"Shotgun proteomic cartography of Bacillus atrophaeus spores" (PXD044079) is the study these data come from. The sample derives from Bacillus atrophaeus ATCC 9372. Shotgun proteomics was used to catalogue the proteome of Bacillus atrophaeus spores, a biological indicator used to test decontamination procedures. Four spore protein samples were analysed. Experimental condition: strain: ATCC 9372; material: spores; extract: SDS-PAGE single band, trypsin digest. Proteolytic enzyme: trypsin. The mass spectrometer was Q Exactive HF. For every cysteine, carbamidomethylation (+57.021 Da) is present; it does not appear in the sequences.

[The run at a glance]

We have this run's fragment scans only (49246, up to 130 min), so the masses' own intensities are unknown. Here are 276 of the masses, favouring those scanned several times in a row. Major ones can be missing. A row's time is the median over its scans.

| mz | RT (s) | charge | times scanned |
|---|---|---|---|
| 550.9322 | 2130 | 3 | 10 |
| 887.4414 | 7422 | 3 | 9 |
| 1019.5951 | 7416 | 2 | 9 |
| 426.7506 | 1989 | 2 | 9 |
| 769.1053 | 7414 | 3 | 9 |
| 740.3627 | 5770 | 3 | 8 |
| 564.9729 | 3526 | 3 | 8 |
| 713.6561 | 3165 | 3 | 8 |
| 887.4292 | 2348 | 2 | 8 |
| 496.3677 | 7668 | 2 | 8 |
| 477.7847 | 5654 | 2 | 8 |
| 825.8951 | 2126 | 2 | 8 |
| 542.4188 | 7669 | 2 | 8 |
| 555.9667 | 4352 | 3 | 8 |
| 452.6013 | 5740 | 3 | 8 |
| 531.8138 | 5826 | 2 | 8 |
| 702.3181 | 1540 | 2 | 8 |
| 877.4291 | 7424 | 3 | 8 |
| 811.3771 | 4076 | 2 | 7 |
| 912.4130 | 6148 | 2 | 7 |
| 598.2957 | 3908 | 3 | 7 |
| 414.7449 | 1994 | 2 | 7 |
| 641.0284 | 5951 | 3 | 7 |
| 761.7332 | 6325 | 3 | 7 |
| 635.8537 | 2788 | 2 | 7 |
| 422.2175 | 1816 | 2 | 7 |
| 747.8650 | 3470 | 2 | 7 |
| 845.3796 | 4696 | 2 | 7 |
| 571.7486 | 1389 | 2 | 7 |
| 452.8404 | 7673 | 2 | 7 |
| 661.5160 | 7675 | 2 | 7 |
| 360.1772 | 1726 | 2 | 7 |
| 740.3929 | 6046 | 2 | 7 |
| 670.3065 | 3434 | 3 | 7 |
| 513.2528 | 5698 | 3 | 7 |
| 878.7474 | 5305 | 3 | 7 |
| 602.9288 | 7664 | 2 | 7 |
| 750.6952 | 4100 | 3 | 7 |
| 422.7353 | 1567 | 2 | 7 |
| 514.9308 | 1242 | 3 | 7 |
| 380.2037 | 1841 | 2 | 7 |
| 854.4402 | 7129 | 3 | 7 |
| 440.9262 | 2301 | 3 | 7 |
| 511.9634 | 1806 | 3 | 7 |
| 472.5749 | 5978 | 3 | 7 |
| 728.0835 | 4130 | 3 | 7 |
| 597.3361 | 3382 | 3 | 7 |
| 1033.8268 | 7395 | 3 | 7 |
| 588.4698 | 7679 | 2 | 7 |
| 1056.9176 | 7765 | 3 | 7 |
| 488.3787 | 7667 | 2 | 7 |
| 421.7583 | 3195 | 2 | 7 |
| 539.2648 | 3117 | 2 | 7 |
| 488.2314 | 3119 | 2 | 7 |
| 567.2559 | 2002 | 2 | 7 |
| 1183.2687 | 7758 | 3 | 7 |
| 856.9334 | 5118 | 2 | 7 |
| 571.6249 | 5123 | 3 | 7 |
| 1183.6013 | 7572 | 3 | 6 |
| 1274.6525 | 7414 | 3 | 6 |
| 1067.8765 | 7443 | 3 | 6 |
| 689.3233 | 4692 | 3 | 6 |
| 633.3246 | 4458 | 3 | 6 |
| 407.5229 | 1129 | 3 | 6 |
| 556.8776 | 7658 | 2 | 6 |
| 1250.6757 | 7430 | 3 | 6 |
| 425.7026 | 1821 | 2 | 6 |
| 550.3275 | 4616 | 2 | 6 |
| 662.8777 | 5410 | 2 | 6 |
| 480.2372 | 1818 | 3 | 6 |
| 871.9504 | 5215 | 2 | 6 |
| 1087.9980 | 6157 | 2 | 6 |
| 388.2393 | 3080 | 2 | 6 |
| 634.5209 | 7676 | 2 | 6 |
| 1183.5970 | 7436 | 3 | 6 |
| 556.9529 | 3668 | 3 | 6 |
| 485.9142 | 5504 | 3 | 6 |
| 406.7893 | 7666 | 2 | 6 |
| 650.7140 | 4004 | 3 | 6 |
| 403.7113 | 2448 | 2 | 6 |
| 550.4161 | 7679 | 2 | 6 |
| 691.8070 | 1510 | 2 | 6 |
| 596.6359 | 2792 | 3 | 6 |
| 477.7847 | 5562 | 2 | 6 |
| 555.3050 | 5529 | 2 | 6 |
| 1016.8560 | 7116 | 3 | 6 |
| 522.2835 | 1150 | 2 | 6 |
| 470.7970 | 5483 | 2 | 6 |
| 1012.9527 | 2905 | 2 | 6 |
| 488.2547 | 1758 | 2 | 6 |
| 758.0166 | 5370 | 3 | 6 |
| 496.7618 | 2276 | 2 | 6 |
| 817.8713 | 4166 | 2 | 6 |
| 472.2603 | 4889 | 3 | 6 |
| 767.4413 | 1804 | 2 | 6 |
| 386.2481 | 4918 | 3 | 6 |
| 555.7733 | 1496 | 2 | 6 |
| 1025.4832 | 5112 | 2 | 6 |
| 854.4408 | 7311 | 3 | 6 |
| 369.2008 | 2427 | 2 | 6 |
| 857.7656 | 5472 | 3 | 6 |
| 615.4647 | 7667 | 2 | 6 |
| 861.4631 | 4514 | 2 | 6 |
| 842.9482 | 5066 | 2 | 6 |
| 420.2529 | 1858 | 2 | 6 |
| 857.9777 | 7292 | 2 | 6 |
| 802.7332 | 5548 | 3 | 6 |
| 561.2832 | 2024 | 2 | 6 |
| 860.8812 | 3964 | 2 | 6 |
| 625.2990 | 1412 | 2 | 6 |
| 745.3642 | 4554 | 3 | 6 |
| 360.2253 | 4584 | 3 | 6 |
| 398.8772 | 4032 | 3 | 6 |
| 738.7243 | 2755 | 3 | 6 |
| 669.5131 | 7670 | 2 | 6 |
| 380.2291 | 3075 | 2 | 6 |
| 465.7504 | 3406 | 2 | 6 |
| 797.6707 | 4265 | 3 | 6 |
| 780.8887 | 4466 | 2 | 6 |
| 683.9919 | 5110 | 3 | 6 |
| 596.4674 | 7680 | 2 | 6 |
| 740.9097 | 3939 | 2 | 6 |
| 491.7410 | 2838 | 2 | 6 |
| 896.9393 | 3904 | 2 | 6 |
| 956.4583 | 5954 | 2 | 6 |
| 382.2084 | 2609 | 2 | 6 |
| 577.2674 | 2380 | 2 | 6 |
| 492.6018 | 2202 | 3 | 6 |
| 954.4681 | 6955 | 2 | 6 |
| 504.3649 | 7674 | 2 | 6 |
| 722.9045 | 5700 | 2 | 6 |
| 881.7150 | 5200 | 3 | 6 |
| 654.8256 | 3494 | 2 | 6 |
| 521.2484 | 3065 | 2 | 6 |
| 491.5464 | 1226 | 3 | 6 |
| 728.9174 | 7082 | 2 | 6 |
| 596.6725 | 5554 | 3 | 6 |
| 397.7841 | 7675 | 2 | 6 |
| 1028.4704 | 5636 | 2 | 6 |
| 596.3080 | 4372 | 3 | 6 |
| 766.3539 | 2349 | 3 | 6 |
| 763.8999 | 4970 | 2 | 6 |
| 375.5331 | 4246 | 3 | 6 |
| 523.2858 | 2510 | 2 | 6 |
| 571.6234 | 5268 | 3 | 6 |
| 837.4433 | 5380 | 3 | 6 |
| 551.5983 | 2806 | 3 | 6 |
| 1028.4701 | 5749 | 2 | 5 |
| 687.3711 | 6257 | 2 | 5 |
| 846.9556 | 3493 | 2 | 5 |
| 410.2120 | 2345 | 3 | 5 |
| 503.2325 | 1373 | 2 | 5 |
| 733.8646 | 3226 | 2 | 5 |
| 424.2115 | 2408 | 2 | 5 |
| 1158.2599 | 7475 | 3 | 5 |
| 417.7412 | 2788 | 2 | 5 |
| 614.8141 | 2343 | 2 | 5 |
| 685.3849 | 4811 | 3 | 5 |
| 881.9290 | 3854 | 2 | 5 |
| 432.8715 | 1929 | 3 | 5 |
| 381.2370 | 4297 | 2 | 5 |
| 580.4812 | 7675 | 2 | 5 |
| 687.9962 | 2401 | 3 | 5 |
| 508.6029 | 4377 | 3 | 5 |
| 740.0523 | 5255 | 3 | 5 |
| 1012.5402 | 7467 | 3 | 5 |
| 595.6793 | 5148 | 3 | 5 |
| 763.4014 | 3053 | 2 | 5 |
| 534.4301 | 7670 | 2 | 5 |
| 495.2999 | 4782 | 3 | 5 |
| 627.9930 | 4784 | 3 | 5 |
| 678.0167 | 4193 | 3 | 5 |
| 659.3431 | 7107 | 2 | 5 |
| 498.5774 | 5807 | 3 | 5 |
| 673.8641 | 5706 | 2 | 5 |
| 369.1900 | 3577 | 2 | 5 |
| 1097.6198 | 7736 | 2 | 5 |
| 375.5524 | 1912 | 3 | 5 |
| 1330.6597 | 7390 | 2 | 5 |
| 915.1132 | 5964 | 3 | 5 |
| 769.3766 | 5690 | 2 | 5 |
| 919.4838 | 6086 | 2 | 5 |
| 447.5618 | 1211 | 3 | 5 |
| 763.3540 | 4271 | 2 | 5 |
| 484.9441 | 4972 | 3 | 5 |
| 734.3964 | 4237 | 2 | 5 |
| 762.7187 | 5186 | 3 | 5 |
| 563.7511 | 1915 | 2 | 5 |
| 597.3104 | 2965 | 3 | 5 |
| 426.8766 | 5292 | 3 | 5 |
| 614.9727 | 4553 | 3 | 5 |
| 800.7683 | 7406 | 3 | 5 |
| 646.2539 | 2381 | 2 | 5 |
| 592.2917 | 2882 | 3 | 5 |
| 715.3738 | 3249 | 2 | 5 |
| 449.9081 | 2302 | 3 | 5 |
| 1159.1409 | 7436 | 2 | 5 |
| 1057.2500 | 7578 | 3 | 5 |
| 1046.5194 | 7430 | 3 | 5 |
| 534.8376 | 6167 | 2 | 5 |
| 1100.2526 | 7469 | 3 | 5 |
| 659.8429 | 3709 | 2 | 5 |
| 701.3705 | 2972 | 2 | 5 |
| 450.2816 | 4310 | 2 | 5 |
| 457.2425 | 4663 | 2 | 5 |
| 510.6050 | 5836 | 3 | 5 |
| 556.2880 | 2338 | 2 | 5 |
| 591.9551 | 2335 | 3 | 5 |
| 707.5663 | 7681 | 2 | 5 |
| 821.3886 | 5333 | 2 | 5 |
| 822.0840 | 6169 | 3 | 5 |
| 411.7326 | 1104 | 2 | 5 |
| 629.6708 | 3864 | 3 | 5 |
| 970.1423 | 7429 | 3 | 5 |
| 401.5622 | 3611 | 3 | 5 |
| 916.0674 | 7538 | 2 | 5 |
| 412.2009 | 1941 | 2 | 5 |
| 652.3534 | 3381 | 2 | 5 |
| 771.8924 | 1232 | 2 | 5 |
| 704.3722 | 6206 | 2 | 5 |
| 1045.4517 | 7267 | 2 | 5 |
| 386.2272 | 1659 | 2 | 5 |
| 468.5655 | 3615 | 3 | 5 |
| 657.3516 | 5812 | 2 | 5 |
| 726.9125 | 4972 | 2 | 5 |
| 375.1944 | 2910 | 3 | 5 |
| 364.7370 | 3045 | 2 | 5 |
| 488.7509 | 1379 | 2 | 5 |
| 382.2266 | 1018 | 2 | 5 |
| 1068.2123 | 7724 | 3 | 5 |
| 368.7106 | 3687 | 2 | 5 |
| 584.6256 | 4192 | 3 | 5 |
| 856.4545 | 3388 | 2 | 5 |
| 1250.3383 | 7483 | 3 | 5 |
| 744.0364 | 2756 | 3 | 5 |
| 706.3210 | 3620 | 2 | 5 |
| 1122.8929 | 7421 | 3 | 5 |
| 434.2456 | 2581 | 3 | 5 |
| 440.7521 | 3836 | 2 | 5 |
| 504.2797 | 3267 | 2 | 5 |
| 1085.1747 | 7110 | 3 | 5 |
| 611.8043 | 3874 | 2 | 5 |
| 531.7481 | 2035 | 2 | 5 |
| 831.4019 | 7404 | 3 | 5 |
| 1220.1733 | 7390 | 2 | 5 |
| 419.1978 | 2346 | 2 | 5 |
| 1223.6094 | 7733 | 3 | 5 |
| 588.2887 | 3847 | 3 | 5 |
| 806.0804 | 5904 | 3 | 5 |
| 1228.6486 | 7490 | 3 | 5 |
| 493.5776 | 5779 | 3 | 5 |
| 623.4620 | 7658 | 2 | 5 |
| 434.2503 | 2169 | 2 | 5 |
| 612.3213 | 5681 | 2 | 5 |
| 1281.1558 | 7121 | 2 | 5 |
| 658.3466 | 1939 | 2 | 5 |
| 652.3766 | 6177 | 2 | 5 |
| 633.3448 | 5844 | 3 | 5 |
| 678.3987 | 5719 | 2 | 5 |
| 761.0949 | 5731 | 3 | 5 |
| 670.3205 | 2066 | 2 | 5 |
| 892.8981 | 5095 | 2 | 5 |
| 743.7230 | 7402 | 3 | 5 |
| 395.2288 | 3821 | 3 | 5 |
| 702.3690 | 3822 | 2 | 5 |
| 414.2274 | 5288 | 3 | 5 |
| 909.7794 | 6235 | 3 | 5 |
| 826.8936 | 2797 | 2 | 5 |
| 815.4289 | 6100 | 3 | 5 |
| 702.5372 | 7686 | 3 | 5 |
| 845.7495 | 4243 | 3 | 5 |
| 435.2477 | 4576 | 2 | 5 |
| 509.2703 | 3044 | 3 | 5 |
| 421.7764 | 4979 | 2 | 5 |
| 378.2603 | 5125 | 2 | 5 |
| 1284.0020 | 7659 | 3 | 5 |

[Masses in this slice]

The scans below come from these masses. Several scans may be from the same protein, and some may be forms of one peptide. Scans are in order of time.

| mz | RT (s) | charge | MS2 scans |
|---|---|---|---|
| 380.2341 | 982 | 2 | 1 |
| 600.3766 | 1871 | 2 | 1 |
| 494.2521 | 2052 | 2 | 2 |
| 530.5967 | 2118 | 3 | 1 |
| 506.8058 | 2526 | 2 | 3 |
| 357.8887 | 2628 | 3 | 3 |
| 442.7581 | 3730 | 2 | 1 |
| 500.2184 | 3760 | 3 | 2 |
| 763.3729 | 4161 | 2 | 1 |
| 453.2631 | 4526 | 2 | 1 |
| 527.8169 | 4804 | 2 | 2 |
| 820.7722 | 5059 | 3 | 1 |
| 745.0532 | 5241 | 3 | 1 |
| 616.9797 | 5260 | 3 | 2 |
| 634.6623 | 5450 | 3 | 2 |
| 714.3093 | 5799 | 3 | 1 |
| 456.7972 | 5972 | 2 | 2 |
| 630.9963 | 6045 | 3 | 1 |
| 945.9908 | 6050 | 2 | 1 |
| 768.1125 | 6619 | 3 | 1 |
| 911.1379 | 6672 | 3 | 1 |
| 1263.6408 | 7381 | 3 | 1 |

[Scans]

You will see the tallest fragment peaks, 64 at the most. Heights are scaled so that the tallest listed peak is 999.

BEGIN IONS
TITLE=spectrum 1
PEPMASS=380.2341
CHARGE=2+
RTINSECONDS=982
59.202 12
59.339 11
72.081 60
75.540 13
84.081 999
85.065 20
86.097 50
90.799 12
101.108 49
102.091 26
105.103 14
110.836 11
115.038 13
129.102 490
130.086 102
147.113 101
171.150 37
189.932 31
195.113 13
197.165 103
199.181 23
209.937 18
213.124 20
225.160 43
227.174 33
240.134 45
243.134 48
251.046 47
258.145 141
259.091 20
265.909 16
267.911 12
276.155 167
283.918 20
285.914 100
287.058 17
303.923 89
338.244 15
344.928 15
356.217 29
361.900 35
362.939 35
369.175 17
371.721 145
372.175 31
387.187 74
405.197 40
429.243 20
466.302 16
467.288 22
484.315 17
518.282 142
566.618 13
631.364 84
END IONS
Ion assignments: 147.113: y1 | 276.155: y2 | 227.174: b2 | 484.315: b5 | 129.102: y1-H2O | 130.086: y1-NH3 | 258.145: y2-H2O | 466.302: b5-H2O | 199.181: a2 | 371.721: parent-NH3(2+) | 387.187: GSIE internal | 84.081: imm K-NH3 | 86.097: imm L/I | 101.108: imm K
ID: LIGSIEK, probability 80%
Source protein: MarR-family transcriptional regulator (BATR1942_15135, A0ABM5M197), if the peptide is right

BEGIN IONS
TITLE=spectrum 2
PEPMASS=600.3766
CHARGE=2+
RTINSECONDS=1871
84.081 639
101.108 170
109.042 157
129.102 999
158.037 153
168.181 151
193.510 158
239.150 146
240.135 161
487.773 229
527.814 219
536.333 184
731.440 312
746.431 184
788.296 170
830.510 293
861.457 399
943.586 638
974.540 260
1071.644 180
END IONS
Ion assignments: 731.440: y6 | 830.510: y7 | 943.586: y8 | 1071.644: y9 | 536.333: y9(2+) | 129.102: y1-H2O | 527.814: y9-NH3(2+) | 239.150: b2-H2O | 240.135: b2-NH3 | 101.108: a1 | 84.081: imm K-NH3
ID: KQLVSVIERK, probability 90%
Source protein: FeS assembly protein SufD (BATR1942_14265, A0ABM5M137)

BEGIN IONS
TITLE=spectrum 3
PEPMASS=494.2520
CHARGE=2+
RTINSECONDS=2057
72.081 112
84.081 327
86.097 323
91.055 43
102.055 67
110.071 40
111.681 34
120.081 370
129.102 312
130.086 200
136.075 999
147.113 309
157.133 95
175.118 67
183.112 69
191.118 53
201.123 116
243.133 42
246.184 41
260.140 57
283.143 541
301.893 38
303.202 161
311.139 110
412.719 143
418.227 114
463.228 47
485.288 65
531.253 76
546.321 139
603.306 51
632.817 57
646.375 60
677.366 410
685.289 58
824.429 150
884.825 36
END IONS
Ion assignments: 147.113: y1 | 246.184: y2 | 303.202: y3 | 418.227: y4 | 546.321: y5 | 677.366: y6 | 824.429: y7 | 412.719: y7(2+) | 311.139: b2 | 685.289: b5 | 129.102: y1-H2O | 130.086: y1-NH3 | 283.143: a2 | 260.140: MK internal | 72.081: imm V | 84.081: imm K-NH3 | 120.081: imm F | 136.075: imm Y
ID: YFMKDGVK, probability 99%
Source protein: FeS assembly protein SufD (BATR1942_14265, A0ABM5M137)

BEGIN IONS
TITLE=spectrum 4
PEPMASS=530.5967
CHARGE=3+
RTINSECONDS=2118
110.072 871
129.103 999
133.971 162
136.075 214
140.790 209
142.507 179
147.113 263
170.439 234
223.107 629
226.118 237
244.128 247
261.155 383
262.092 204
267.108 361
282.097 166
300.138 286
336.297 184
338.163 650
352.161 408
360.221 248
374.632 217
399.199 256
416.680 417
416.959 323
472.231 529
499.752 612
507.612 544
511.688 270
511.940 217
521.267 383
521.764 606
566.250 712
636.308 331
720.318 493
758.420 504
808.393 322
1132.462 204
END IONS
Ion assignments: 147.113: y1 | 261.155: y2 | 360.221: y3 | 758.420: y7 | 267.108: b2 | 566.250: b5 | 352.161: b6(2+) | 416.680: b7(2+) | 129.103: y1-H2O | 244.128: y2-NH3 | 300.138: PMA internal | 110.072: imm H
ID: HEIEGHEPMAVVNK, probability 99%
Source protein: YqiW (BATR1942_10305, A0ABN3ZBV6)

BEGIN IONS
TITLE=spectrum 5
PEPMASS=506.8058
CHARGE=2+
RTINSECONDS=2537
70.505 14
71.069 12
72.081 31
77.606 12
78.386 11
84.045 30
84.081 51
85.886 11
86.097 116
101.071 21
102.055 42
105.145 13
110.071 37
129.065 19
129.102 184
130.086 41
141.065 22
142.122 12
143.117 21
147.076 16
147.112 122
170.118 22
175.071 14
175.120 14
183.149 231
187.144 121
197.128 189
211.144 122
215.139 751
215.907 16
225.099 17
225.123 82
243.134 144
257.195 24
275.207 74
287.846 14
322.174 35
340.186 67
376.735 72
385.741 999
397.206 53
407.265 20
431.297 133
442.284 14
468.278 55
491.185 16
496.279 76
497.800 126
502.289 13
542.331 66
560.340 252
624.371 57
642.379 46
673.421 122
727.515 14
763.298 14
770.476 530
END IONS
Ion assignments: 147.112: y1 | 275.207: y2 | 431.297: y4 | 560.340: y5 | 673.421: y6 | 770.476: y7 | 385.741: y7(2+) | 442.284: y8(2+) | 243.134: b2 | 340.186: b3 | 129.102: y1-H2O | 130.086: y1-NH3 | 257.195: y2-H2O | 542.331: y5-H2O | 376.735: y7-H2O(2+) | 225.123: b2-H2O | 322.174: b3-H2O | 102.055: a1 | 215.139: a2 | 497.800: parent-H2O(2+) | 183.149: LP-CO internal | 211.144: LP internal | 397.206: PIEG internal | 496.279: PIEGV internal | 624.371: PIEGVK internal | 72.081: imm V | 84.045: imm E-H2O | 84.081: imm K-NH3 | 86.097: imm L/I
ID: ELPIEGVKK, probability 99%
Source protein: FeS assembly protein SufD (BATR1942_14265, A0ABM5M137)

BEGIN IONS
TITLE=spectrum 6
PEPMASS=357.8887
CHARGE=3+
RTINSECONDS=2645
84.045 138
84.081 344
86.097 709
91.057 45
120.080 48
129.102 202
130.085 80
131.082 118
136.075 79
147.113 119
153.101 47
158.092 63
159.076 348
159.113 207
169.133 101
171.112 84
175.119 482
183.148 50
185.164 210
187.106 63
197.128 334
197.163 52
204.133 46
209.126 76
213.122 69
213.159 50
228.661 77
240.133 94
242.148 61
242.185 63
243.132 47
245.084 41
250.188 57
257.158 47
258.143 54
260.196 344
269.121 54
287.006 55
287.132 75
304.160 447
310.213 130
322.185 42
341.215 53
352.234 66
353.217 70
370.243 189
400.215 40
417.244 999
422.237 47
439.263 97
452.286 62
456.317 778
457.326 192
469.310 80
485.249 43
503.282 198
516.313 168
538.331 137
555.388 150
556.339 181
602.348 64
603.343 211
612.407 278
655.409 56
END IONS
Ion assignments: 175.119: y1 | 304.160: y2 | 417.244: y3 | 209.126: y3(2+) | 516.313: y4 | 603.343: y5 | 257.158: b2 | 370.243: b3 | 469.310: b4 | 556.339: b5 | 655.409: b6 | 158.092: y1-NH3 | 287.132: y2-NH3 | 400.215: y3-NH3 | 240.133: b2-NH3 | 120.080: b2-H2O(2+) | 352.234: b3-H2O | 353.217: b3-NH3 | 452.286: b4-NH3 | 538.331: b5-H2O | 159.113: VS-CO internal | 185.164: LV-CO internal | 187.106: VS internal | 213.159: LV internal | 242.148: QL internal | 243.132: IE internal | 341.215: QLV internal | 84.045: imm E-H2O | 84.081: imm K-NH3 | 86.097: imm L/I
ID: KQLVSVIER, probability 99%
Source protein: FeS assembly protein SufD (BATR1942_14265, A0ABM5M137)

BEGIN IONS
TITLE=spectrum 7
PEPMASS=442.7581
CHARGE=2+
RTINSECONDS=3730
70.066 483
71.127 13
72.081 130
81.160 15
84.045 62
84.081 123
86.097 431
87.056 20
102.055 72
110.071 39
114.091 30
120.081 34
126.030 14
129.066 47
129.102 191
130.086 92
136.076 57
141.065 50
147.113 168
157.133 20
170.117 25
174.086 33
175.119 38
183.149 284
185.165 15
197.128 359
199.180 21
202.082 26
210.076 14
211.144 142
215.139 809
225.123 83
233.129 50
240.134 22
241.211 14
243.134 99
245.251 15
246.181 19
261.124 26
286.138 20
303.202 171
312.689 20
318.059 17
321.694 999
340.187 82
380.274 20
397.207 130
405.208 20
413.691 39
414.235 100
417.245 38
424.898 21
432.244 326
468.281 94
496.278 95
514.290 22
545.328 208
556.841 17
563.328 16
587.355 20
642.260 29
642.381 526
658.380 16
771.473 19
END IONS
Compared with scan 5, the neutral mass is about 128.10 Da lighter. Recurring here: scan 5's b2, b3 and y1. Shifted by that mass, divided by the ion's charge: that scan's y4 to 303.202 (y3 here), y5 to 432.244 (y4 here), y6 to 545.328 (y5 here), y7 to 642.381 (y6 here), y7(2+) to 321.694 (y6(2+) here).
Ion assignments: 147.113: y1 | 246.181: y2 | 303.202: y3 | 432.244: y4 | 545.328: y5 | 642.381: y6 | 321.694: y6(2+) | 243.134: b2 | 340.187: b3 | 129.102: y1-H2O | 130.086: y1-NH3 | 414.235: y4-H2O | 312.689: y6-H2O(2+) | 225.123: b2-H2O | 102.055: a1 | 215.139: a2 | 183.149: LP-CO internal | 211.144: LP internal | 286.138: EGV internal | 397.207: PIEG internal | 496.278: PIEGV internal | 70.066: imm P | 72.081: imm V | 84.045: imm E-H2O | 84.081: imm K-NH3 | 86.097: imm L/I
ID: ELPIEGVK, probability 99%
Source protein: FeS assembly protein SufD (BATR1942_14265, A0ABM5M137)

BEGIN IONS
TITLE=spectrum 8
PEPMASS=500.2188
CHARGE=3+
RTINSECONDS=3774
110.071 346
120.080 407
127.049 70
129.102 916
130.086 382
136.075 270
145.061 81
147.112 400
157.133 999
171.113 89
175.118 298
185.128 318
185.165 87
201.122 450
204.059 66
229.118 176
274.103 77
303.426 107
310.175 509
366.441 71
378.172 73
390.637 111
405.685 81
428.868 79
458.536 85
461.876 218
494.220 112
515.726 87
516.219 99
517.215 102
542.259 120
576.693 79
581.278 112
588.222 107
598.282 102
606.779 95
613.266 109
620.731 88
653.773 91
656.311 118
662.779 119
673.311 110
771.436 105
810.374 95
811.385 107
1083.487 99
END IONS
Ion assignments: nothing assigned
ID: no reliable match

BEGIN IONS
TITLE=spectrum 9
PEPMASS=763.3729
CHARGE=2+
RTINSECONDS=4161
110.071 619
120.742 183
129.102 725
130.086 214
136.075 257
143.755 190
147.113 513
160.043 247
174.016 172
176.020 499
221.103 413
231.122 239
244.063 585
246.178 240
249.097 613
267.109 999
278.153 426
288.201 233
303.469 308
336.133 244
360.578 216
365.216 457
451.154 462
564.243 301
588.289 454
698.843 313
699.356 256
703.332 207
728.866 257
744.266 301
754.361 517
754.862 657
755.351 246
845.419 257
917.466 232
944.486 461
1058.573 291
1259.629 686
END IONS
Ion assignments: 147.113: y1 | 278.153: y2 | 588.289: y4 | 845.419: y6 | 944.486: y7 | 1259.629: y10 | 698.843: y11(2+) | 267.109: b2 | 129.102: y1-H2O | 130.086: y1-NH3 | 699.356: y5-NH3 | 249.097: b2-H2O | 336.133: b3-H2O | 451.154: b4-H2O | 564.243: b5-H2O | 754.361: parent-H2O(2+) | 754.862: parent-NH3(2+) | 110.071: imm H | 136.075: imm Y
ID: EHSDLVEKYFMK, probability 99%
Source protein: FeS assembly protein SufD (BATR1942_14265, A0ABM5M137)

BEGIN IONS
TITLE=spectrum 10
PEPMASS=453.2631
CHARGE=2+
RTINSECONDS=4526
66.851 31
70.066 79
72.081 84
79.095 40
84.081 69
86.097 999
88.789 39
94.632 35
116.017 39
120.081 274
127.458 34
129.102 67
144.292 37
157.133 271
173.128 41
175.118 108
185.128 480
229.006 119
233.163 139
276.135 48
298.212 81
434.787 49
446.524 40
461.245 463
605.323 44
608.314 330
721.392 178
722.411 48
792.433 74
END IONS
Ion assignments: 175.118: y1 | 461.245: y5 | 608.314: y6 | 721.392: y7 | 792.433: y8 | 185.128: b2 | 298.212: b3 | 157.133: a2 | 276.135: FGA internal | 86.097: imm L/I | 120.081: imm F
ID: IALFGATGR, probability 99%
Source protein: NADH-flavin oxidoreductase (BATR1942_02485, A0ABN3Z695)

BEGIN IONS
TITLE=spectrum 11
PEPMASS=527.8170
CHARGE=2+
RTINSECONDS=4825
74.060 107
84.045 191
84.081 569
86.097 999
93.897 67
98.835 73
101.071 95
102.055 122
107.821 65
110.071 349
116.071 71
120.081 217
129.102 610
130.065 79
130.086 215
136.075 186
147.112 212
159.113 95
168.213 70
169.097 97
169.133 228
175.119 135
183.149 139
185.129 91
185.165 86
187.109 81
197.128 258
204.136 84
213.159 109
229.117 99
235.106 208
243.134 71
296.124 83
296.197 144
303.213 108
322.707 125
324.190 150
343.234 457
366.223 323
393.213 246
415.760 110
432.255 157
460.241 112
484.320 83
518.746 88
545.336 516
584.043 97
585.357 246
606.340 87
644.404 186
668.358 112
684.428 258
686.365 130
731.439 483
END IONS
Ion assignments: 147.112: y1 | 303.213: y2 | 432.255: y3 | 545.336: y4 | 644.404: y5 | 322.707: y5(2+) | 731.439: y6 | 366.223: y6(2+) | 415.760: y7(2+) | 324.190: b3 | 129.102: y1-H2O | 130.086: y1-NH3 | 393.213: b4-H2O | 606.340: b6-NH3 | 84.045: a1 | 197.128: a2 | 296.197: a3 | 159.113: VS-CO internal | 169.097: VS-H2O internal | 185.165: LV-CO internal | 187.109: VS internal | 213.159: LV internal | 243.134: IE internal | 84.081: imm K-NH3 | 86.097: imm L/I | 101.071: imm Q | 102.055: imm E
ID: [Gln->pyro-Glu]-QLVSVIERK, probability 99%
Source protein: FeS assembly protein SufD (BATR1942_14265, A0ABM5M137)

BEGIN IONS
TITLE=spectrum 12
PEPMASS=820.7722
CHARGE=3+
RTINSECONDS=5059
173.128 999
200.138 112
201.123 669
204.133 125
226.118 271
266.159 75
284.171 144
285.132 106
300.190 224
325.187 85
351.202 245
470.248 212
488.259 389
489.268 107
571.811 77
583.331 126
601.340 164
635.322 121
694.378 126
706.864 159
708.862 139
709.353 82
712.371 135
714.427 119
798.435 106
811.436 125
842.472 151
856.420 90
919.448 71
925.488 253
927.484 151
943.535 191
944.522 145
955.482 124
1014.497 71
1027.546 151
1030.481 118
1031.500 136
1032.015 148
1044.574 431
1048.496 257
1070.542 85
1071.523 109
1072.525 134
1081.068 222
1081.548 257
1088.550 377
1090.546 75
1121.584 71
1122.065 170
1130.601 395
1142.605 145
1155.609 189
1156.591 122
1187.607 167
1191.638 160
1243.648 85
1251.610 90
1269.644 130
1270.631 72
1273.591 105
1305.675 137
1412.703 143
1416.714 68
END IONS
Ion assignments: 204.133: y2 | 351.202: y3 | 488.259: y4 | 601.340: y5 | 714.427: y6 | 842.472: y7 | 943.535: y8 | 1044.574: y9 | 1191.638: y10 | 1305.675: y11 | 1031.500: y18(2+) | 1081.068: y19(2+) | 1130.601: y20(2+) | 201.123: b2 | 300.190: b3 | 798.435: b8 | 1027.546: b10 | 1155.609: b11 | 1269.644: b12 | 635.322: b12(2+) | 1416.714: b13 | 708.862: b13(2+) | 470.248: y4-H2O | 1072.525: y19-NH3(2+) | 1121.584: y20-H2O(2+) | 1122.065: y20-NH3(2+) | 173.128: a2 | 285.132: HF internal
ID: TVVVGRGEQTQNFTTQIIHFGK, probability 99%
Source protein: FeS assembly protein SufD (BATR1942_14265, A0ABM5M137)

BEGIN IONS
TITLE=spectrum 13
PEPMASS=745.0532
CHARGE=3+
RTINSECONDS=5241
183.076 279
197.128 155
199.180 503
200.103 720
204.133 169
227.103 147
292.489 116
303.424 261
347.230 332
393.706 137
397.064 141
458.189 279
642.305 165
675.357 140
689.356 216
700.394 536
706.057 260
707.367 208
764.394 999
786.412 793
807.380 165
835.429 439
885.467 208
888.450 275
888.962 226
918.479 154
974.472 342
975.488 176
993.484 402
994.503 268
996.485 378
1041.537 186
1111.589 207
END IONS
Ion assignments: 347.230: y3 | 707.367: y7 | 764.394: y8 | 835.429: y9 | 993.484: y11 | 200.103: b2 | 458.189: b4 | 642.305: b6 | 1111.589: b10 | 994.503: b20(2+) | 689.356: y7-H2O | 700.394: y8-CH4SO | 918.479: y10-H2O | 975.488: y11-H2O | 183.076: b2-NH3
ID: AQEELAEKVLEGTAGGGM[Oxidation]VTVK, probability 90%
Source protein: Nucleoid-associated protein BATR1942_18710 (BATR1942_18710, A0ABM5M394)

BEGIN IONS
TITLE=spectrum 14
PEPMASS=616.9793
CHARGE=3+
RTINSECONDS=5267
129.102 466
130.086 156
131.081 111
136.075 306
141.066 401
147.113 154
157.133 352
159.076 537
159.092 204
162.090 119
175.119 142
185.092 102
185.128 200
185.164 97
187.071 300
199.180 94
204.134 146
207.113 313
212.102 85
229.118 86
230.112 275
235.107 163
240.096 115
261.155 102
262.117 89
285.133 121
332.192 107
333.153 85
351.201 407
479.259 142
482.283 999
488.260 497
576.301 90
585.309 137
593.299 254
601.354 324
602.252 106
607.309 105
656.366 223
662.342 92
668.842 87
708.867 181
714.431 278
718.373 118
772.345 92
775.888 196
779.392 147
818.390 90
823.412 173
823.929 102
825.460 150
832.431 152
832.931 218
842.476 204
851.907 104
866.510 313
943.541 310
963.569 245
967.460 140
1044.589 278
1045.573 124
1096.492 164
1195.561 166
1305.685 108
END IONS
Compared with scan 12, the neutral mass is about 611.38 Da lighter. The peaks in common include scan 12's y3, y4, y5, y6, y7, y8, y9 and y11.
Ion assignments: 147.113: y1 | 204.134: y2 | 351.201: y3 | 488.260: y4 | 601.354: y5 | 714.431: y6 | 842.476: y7 | 943.541: y8 | 1044.589: y9 | 1305.685: y11 | 187.071: b2 | 823.412: b14(2+) | 851.907: b15(2+) | 129.102: y1-H2O | 130.086: y1-NH3 | 825.460: y7-NH3 | 708.867: y12-NH3(2+) | 159.076: a2
ID: GEQTQNFTTQIIHFGK, probability 99%
Source protein: FeS assembly protein SufD (BATR1942_14265, A0ABM5M137)

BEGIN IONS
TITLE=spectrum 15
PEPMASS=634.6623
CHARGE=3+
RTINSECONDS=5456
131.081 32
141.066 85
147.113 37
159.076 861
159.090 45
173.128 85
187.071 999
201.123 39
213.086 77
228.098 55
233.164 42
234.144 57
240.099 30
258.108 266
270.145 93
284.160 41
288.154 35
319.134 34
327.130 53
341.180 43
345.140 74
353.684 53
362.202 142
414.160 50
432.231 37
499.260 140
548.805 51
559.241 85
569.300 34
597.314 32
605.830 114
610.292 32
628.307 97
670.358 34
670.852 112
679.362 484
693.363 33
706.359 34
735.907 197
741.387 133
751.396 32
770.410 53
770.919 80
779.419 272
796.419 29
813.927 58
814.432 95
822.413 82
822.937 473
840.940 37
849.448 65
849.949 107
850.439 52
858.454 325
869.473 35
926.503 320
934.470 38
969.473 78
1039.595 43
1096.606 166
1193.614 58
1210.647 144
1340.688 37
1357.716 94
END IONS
Ion assignments: 147.113: y1 | 234.144: y2 | 362.202: y4 | 499.260: y5 | 628.307: y6 | 741.387: y7 | 869.473: y8 | 926.503: y9 | 1039.595: y10 | 1096.606: y11 | 548.805: y11(2+) | 1210.647: y12 | 605.830: y12(2+) | 1357.716: y13 | 679.362: y13(2+) | 735.907: y14(2+) | 779.419: y15(2+) | 822.937: y16(2+) | 858.454: y17(2+) | 187.071: b2 | 258.108: b3 | 345.140: b4 | 288.154: y3-NH3 | 610.292: y6-H2O | 1193.614: y12-NH3 | 597.314: y12-NH3(2+) | 1340.688: y13-NH3 | 670.358: y13-H2O(2+) | 670.852: y13-NH3(2+) | 770.410: y15-H2O(2+) | 813.927: y16-H2O(2+) | 814.432: y16-NH3(2+) | 849.448: y17-H2O(2+) | 849.949: y17-NH3(2+) | 240.099: b3-H2O | 327.130: b4-H2O | 414.160: b5-H2O | 159.076: a2 | 173.128: SI-CO internal | 201.123: SI internal
ID: DAASSIFNGIGKIEHGASK, probability 99%
Source protein: FeS assembly protein SufD (BATR1942_14265, A0ABM5M137)

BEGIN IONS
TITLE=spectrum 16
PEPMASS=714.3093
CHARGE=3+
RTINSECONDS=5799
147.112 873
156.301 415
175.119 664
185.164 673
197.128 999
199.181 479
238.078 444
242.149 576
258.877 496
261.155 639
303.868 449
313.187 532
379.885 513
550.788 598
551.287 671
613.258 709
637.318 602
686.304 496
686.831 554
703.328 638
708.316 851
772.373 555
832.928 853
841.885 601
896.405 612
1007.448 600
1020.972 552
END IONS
Ion assignments: nothing assigned
ID: unknown

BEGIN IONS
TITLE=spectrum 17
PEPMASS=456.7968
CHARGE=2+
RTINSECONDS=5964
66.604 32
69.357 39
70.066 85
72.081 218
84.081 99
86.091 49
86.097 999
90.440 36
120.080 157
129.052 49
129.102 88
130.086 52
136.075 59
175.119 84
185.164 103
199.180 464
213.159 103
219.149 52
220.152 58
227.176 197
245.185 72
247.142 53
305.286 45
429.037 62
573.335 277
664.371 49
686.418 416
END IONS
Ion assignments: 175.119: y1 | 573.335: y5 | 686.418: y6 | 227.176: b2 | 199.180: a2 | 185.164: VL-CO internal | 213.159: VL internal | 72.081: imm V | 86.097: imm L/I
ID: ILIDVLAR, probability 90%
Source protein: MarR family transcriptional regulator (BATR1942_00620, A0ABM5LTK9)

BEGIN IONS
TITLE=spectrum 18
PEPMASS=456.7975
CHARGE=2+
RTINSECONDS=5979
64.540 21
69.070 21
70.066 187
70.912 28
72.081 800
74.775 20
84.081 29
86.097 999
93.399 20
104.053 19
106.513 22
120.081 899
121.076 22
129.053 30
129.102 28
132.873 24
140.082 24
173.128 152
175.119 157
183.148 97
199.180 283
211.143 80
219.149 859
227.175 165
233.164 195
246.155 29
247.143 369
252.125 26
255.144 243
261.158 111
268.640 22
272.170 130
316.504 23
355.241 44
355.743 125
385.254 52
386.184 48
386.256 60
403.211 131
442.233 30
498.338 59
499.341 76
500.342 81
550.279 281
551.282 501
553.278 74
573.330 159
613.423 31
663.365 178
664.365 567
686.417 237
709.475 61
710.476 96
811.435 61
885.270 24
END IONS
Same precursor as scan 17 and at about the same time. Shared peaks include scan 17's b2, y1, y5 and y6.
Ion assignments: 175.119: y1 | 246.155: y2 | 573.330: y5 | 686.417: y6 | 227.175: b2 | 199.180: a2 | 72.081: imm V | 86.097: imm L/I
ID: ILIDVLAR, probability 95%
Source protein: MarR family transcriptional regulator (BATR1942_00620, A0ABM5LTK9)

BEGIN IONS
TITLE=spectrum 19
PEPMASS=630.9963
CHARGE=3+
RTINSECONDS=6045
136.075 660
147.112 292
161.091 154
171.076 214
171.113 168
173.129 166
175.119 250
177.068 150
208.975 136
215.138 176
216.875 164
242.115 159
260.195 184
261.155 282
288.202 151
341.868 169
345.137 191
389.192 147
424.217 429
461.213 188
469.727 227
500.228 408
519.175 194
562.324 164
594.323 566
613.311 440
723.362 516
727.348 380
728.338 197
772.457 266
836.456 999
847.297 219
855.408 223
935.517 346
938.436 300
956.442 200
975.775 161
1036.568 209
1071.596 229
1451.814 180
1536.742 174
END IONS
Ion assignments: 147.112: y1 | 261.155: y3 | 424.217: y4 | 594.323: y6 | 723.362: y7 | 836.456: y8 | 935.517: y9 | 1036.568: y10 | 500.228: b4 | 613.311: b5 | 727.348: b6 | 855.408: b7 | 956.442: b8 | 938.436: b8-H2O | 469.727: b8-H2O(2+) | 171.113: GL internal | 136.075: imm Y
ID: HSFQLNQTVLEGLYGGK, probability 99%
Source protein: 3-methyl-2-oxobutanoate hydroxymethyltransferase (panB, A0ABM5LXV9)

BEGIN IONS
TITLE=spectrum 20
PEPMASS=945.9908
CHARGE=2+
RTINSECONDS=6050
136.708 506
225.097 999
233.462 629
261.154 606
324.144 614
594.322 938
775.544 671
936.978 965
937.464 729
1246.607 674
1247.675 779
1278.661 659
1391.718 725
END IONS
Ion assignments: 261.154: y3 | 594.322: y6 | 1278.661: y12 | 225.097: b2 | 936.978: parent-H2O(2+) | 937.464: parent-NH3(2+)
ID: HSFQLNQTVLEGLYGGK, probability 90%
Source protein: 3-methyl-2-oxobutanoate hydroxymethyltransferase (panB, A0ABM5LXV9)

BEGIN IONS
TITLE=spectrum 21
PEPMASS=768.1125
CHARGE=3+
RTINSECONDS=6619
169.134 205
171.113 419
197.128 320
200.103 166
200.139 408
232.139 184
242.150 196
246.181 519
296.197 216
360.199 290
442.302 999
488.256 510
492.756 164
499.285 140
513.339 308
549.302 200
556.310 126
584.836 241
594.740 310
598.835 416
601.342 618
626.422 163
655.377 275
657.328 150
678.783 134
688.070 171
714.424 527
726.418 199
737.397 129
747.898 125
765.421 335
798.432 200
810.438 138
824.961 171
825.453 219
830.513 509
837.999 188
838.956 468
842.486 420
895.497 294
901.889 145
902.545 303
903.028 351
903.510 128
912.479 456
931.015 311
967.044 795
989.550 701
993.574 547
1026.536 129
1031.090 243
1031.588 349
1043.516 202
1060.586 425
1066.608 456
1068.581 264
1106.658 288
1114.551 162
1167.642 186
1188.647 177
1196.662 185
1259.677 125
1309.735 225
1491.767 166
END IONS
Ion assignments: 246.181: y2 | 442.302: y4 | 513.339: y5 | 626.422: y6 | 830.513: y8 | 993.574: y9 | 1106.658: y10 | 837.999: y15(2+) | 967.044: y17(2+) | 1031.090: y18(2+) | 1066.608: y19(2+) | 171.113: b2 | 242.150: b3 | 499.285: b5 | 492.756: b9(2+) | 549.302: b10(2+) | 1196.662: b11 | 598.835: b11(2+) | 1309.735: b12 | 655.377: b12(2+) | 765.421: b14(2+) | 838.956: b15(2+) | 895.497: b16(2+) | 931.015: b17(2+) | 169.134: PV-CO internal | 197.128: PV internal | 200.139: AK internal | 296.197: PVV internal | 1031.588: y18(2+)+i
ID: GIAKEEAERLVIYGFLAPVVK, probability 99%
Source protein: FeS assembly protein SufD (BATR1942_14265, A0ABM5M137)
Apparently also in the isolation window: AGAKVEGIEGMAQAFQLIQQGR (3+), giving 200.103: b3 | 232.139: y2 | 360.199: y3 | 488.256: y4 | 556.310: b6 | 601.342: y5 | 714.424: y6 | 726.418: b8 | 842.486: y7 | 912.479: b10 | 989.550: y8 | 1043.516: b11 | 1060.586: y9 | 1114.551: b12 | 1188.647: y10 | 1259.677: y11

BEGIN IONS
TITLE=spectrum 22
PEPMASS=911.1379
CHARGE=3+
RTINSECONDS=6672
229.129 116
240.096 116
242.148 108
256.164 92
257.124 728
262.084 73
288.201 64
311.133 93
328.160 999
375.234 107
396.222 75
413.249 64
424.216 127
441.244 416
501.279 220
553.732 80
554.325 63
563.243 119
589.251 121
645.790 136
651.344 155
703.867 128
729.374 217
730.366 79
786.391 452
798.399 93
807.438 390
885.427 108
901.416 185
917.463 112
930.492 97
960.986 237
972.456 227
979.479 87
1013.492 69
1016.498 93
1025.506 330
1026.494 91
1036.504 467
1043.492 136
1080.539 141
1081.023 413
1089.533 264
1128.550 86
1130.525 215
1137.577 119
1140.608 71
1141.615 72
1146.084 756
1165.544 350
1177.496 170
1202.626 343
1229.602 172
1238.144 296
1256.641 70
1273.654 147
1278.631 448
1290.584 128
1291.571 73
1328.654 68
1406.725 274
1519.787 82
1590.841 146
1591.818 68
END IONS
Ion assignments: 288.201: y2 | 375.234: y3 | 651.344: y5 | 807.438: y7 | 979.479: y9 | 1036.504: y10 | 1165.544: y11 | 1278.631: y12 | 1406.725: y13 | 703.867: y13(2+) | 1519.787: y14 | 1590.841: y15 | 917.463: y18(2+) | 960.986: y19(2+) | 1025.506: y20(2+) | 1089.533: y21(2+) | 1146.084: y22(2+) | 1202.626: y23(2+) | 1238.144: y24(2+) | 1273.654: y25(2+) | 257.124: b3 | 328.160: b4 | 441.244: b5 | 554.325: b6 | 1016.498: y20-H2O(2+) | 1080.539: y21-H2O(2+) | 1081.023: y21-NH3(2+) | 1137.577: y22-NH3(2+) | 240.096: b3-NH3 | 311.133: b4-NH3 | 424.216: b5-NH3 | 229.129: a3 | 413.249: a5 | 242.148: IQ internal | 256.164: AAI internal
ID: NAAAIIQESGADALKLEGGDGVFESIR, probability 99%
Source protein: 3-methyl-2-oxobutanoate hydroxymethyltransferase (panB, A0ABM5LXV9)

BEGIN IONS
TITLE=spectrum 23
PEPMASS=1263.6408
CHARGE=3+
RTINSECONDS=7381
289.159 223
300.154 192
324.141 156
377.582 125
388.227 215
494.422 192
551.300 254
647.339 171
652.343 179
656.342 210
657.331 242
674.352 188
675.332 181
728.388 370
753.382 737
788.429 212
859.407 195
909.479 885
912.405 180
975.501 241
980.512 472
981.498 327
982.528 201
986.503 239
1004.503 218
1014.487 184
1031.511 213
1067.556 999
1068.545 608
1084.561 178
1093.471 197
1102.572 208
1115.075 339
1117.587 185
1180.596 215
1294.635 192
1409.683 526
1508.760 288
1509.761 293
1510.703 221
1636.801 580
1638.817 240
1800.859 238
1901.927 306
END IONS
Ion assignments: 289.159: y2 | 388.227: y3 | 551.300: y4 | 652.343: y5 | 753.382: y6 | 909.479: y8 | 980.512: y9 | 1067.556: y10 | 1409.683: y13 | 1508.760: y14 | 1636.801: y16 | 300.154: b3 | 674.352: b6 | 1102.572: b10 | 656.342: b6-H2O | 657.331: b6-NH3 | 1084.561: b10-H2O | 1509.761: y14+i
ID: EAVFNIISEVITGDNANVTYGAVDNLSAGVTTYVNR at M+2, probability 85%
Source protein: FeS assembly protein SufD (BATR1942_14265, A0ABM5M137)

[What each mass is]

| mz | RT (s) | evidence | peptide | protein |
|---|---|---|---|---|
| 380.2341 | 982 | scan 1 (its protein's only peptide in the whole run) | LIGSIEK (uncertain) | MarR-family transcriptional regulator (A0ABM5M197), if the peptide is right (rests on one peptide) |
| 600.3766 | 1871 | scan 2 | KQLVSVIERK | FeS assembly protein SufD (A0ABM5M137) |
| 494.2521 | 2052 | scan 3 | YFMKDGVK | FeS assembly protein SufD (A0ABM5M137) |
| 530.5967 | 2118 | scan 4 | HEIEGHEPMAVVNK | YqiW (A0ABN3ZBV6) |
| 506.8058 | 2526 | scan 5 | ELPIEGVKK | FeS assembly protein SufD (A0ABM5M137) |
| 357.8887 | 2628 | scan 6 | KQLVSVIER | FeS assembly protein SufD (A0ABM5M137) |
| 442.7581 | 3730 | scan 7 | ELPIEGVK | FeS assembly protein SufD (A0ABM5M137) |
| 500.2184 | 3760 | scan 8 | not assigned | - |
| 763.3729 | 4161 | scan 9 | EHSDLVEKYFMK | FeS assembly protein SufD (A0ABM5M137) |
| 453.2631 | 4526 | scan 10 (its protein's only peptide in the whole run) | IALFGATGR | NADH-flavin oxidoreductase (A0ABN3Z695) (rests on one peptide) |
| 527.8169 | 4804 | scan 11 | [Gln->pyro-Glu]-QLVSVIERK | FeS assembly protein SufD (A0ABM5M137) |
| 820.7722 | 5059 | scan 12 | TVVVGRGEQTQNFTTQIIHFGK | FeS assembly protein SufD (A0ABM5M137) |
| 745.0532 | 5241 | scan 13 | AQEELAEKVLEGTAGGGM[Oxidation]VTVK | Nucleoid-associated protein BATR1942_18710 (A0ABM5M394) |
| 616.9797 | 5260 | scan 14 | GEQTQNFTTQIIHFGK | FeS assembly protein SufD (A0ABM5M137) |
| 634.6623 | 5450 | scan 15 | DAASSIFNGIGKIEHGASK | FeS assembly protein SufD (A0ABM5M137) |
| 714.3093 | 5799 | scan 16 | not assigned | - |
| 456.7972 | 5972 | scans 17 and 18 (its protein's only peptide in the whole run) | ILIDVLAR | MarR family transcriptional regulator (A0ABM5LTK9) (rests on one peptide) |
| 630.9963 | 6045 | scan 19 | HSFQLNQTVLEGLYGGK | panB |
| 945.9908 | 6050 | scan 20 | HSFQLNQTVLEGLYGGK | panB |
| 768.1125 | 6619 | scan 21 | GIAKEEAERLVIYGFLAPVVK | FeS assembly protein SufD (A0ABM5M137) |
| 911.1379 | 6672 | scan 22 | NAAAIIQESGADALKLEGGDGVFESIR | panB |
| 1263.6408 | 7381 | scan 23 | EAVFNIISEVITGDNANVTYGAVDNLSAGVTTYVNR at M+2 | FeS assembly protein SufD (A0ABM5M137) |

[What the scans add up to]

- Scans 2, 3, 5, 6, 7, 9, 11, 12, 14, 15, 21 and 23: 12 peptides of FeS assembly protein SufD (BATR1942_14265, A0ABM5M137). These scans cover residues 125-140, 213-248, 290-311, 325-343 and 397-435 of its 437 residues.
- Scans 19, 20 and 22: 2 peptides of 3-methyl-2-oxobutanoate hydroxymethyltransferase (panB, A0ABM5LXV9). These scans cover residues 98-124 and 261-277 of its 277 residues.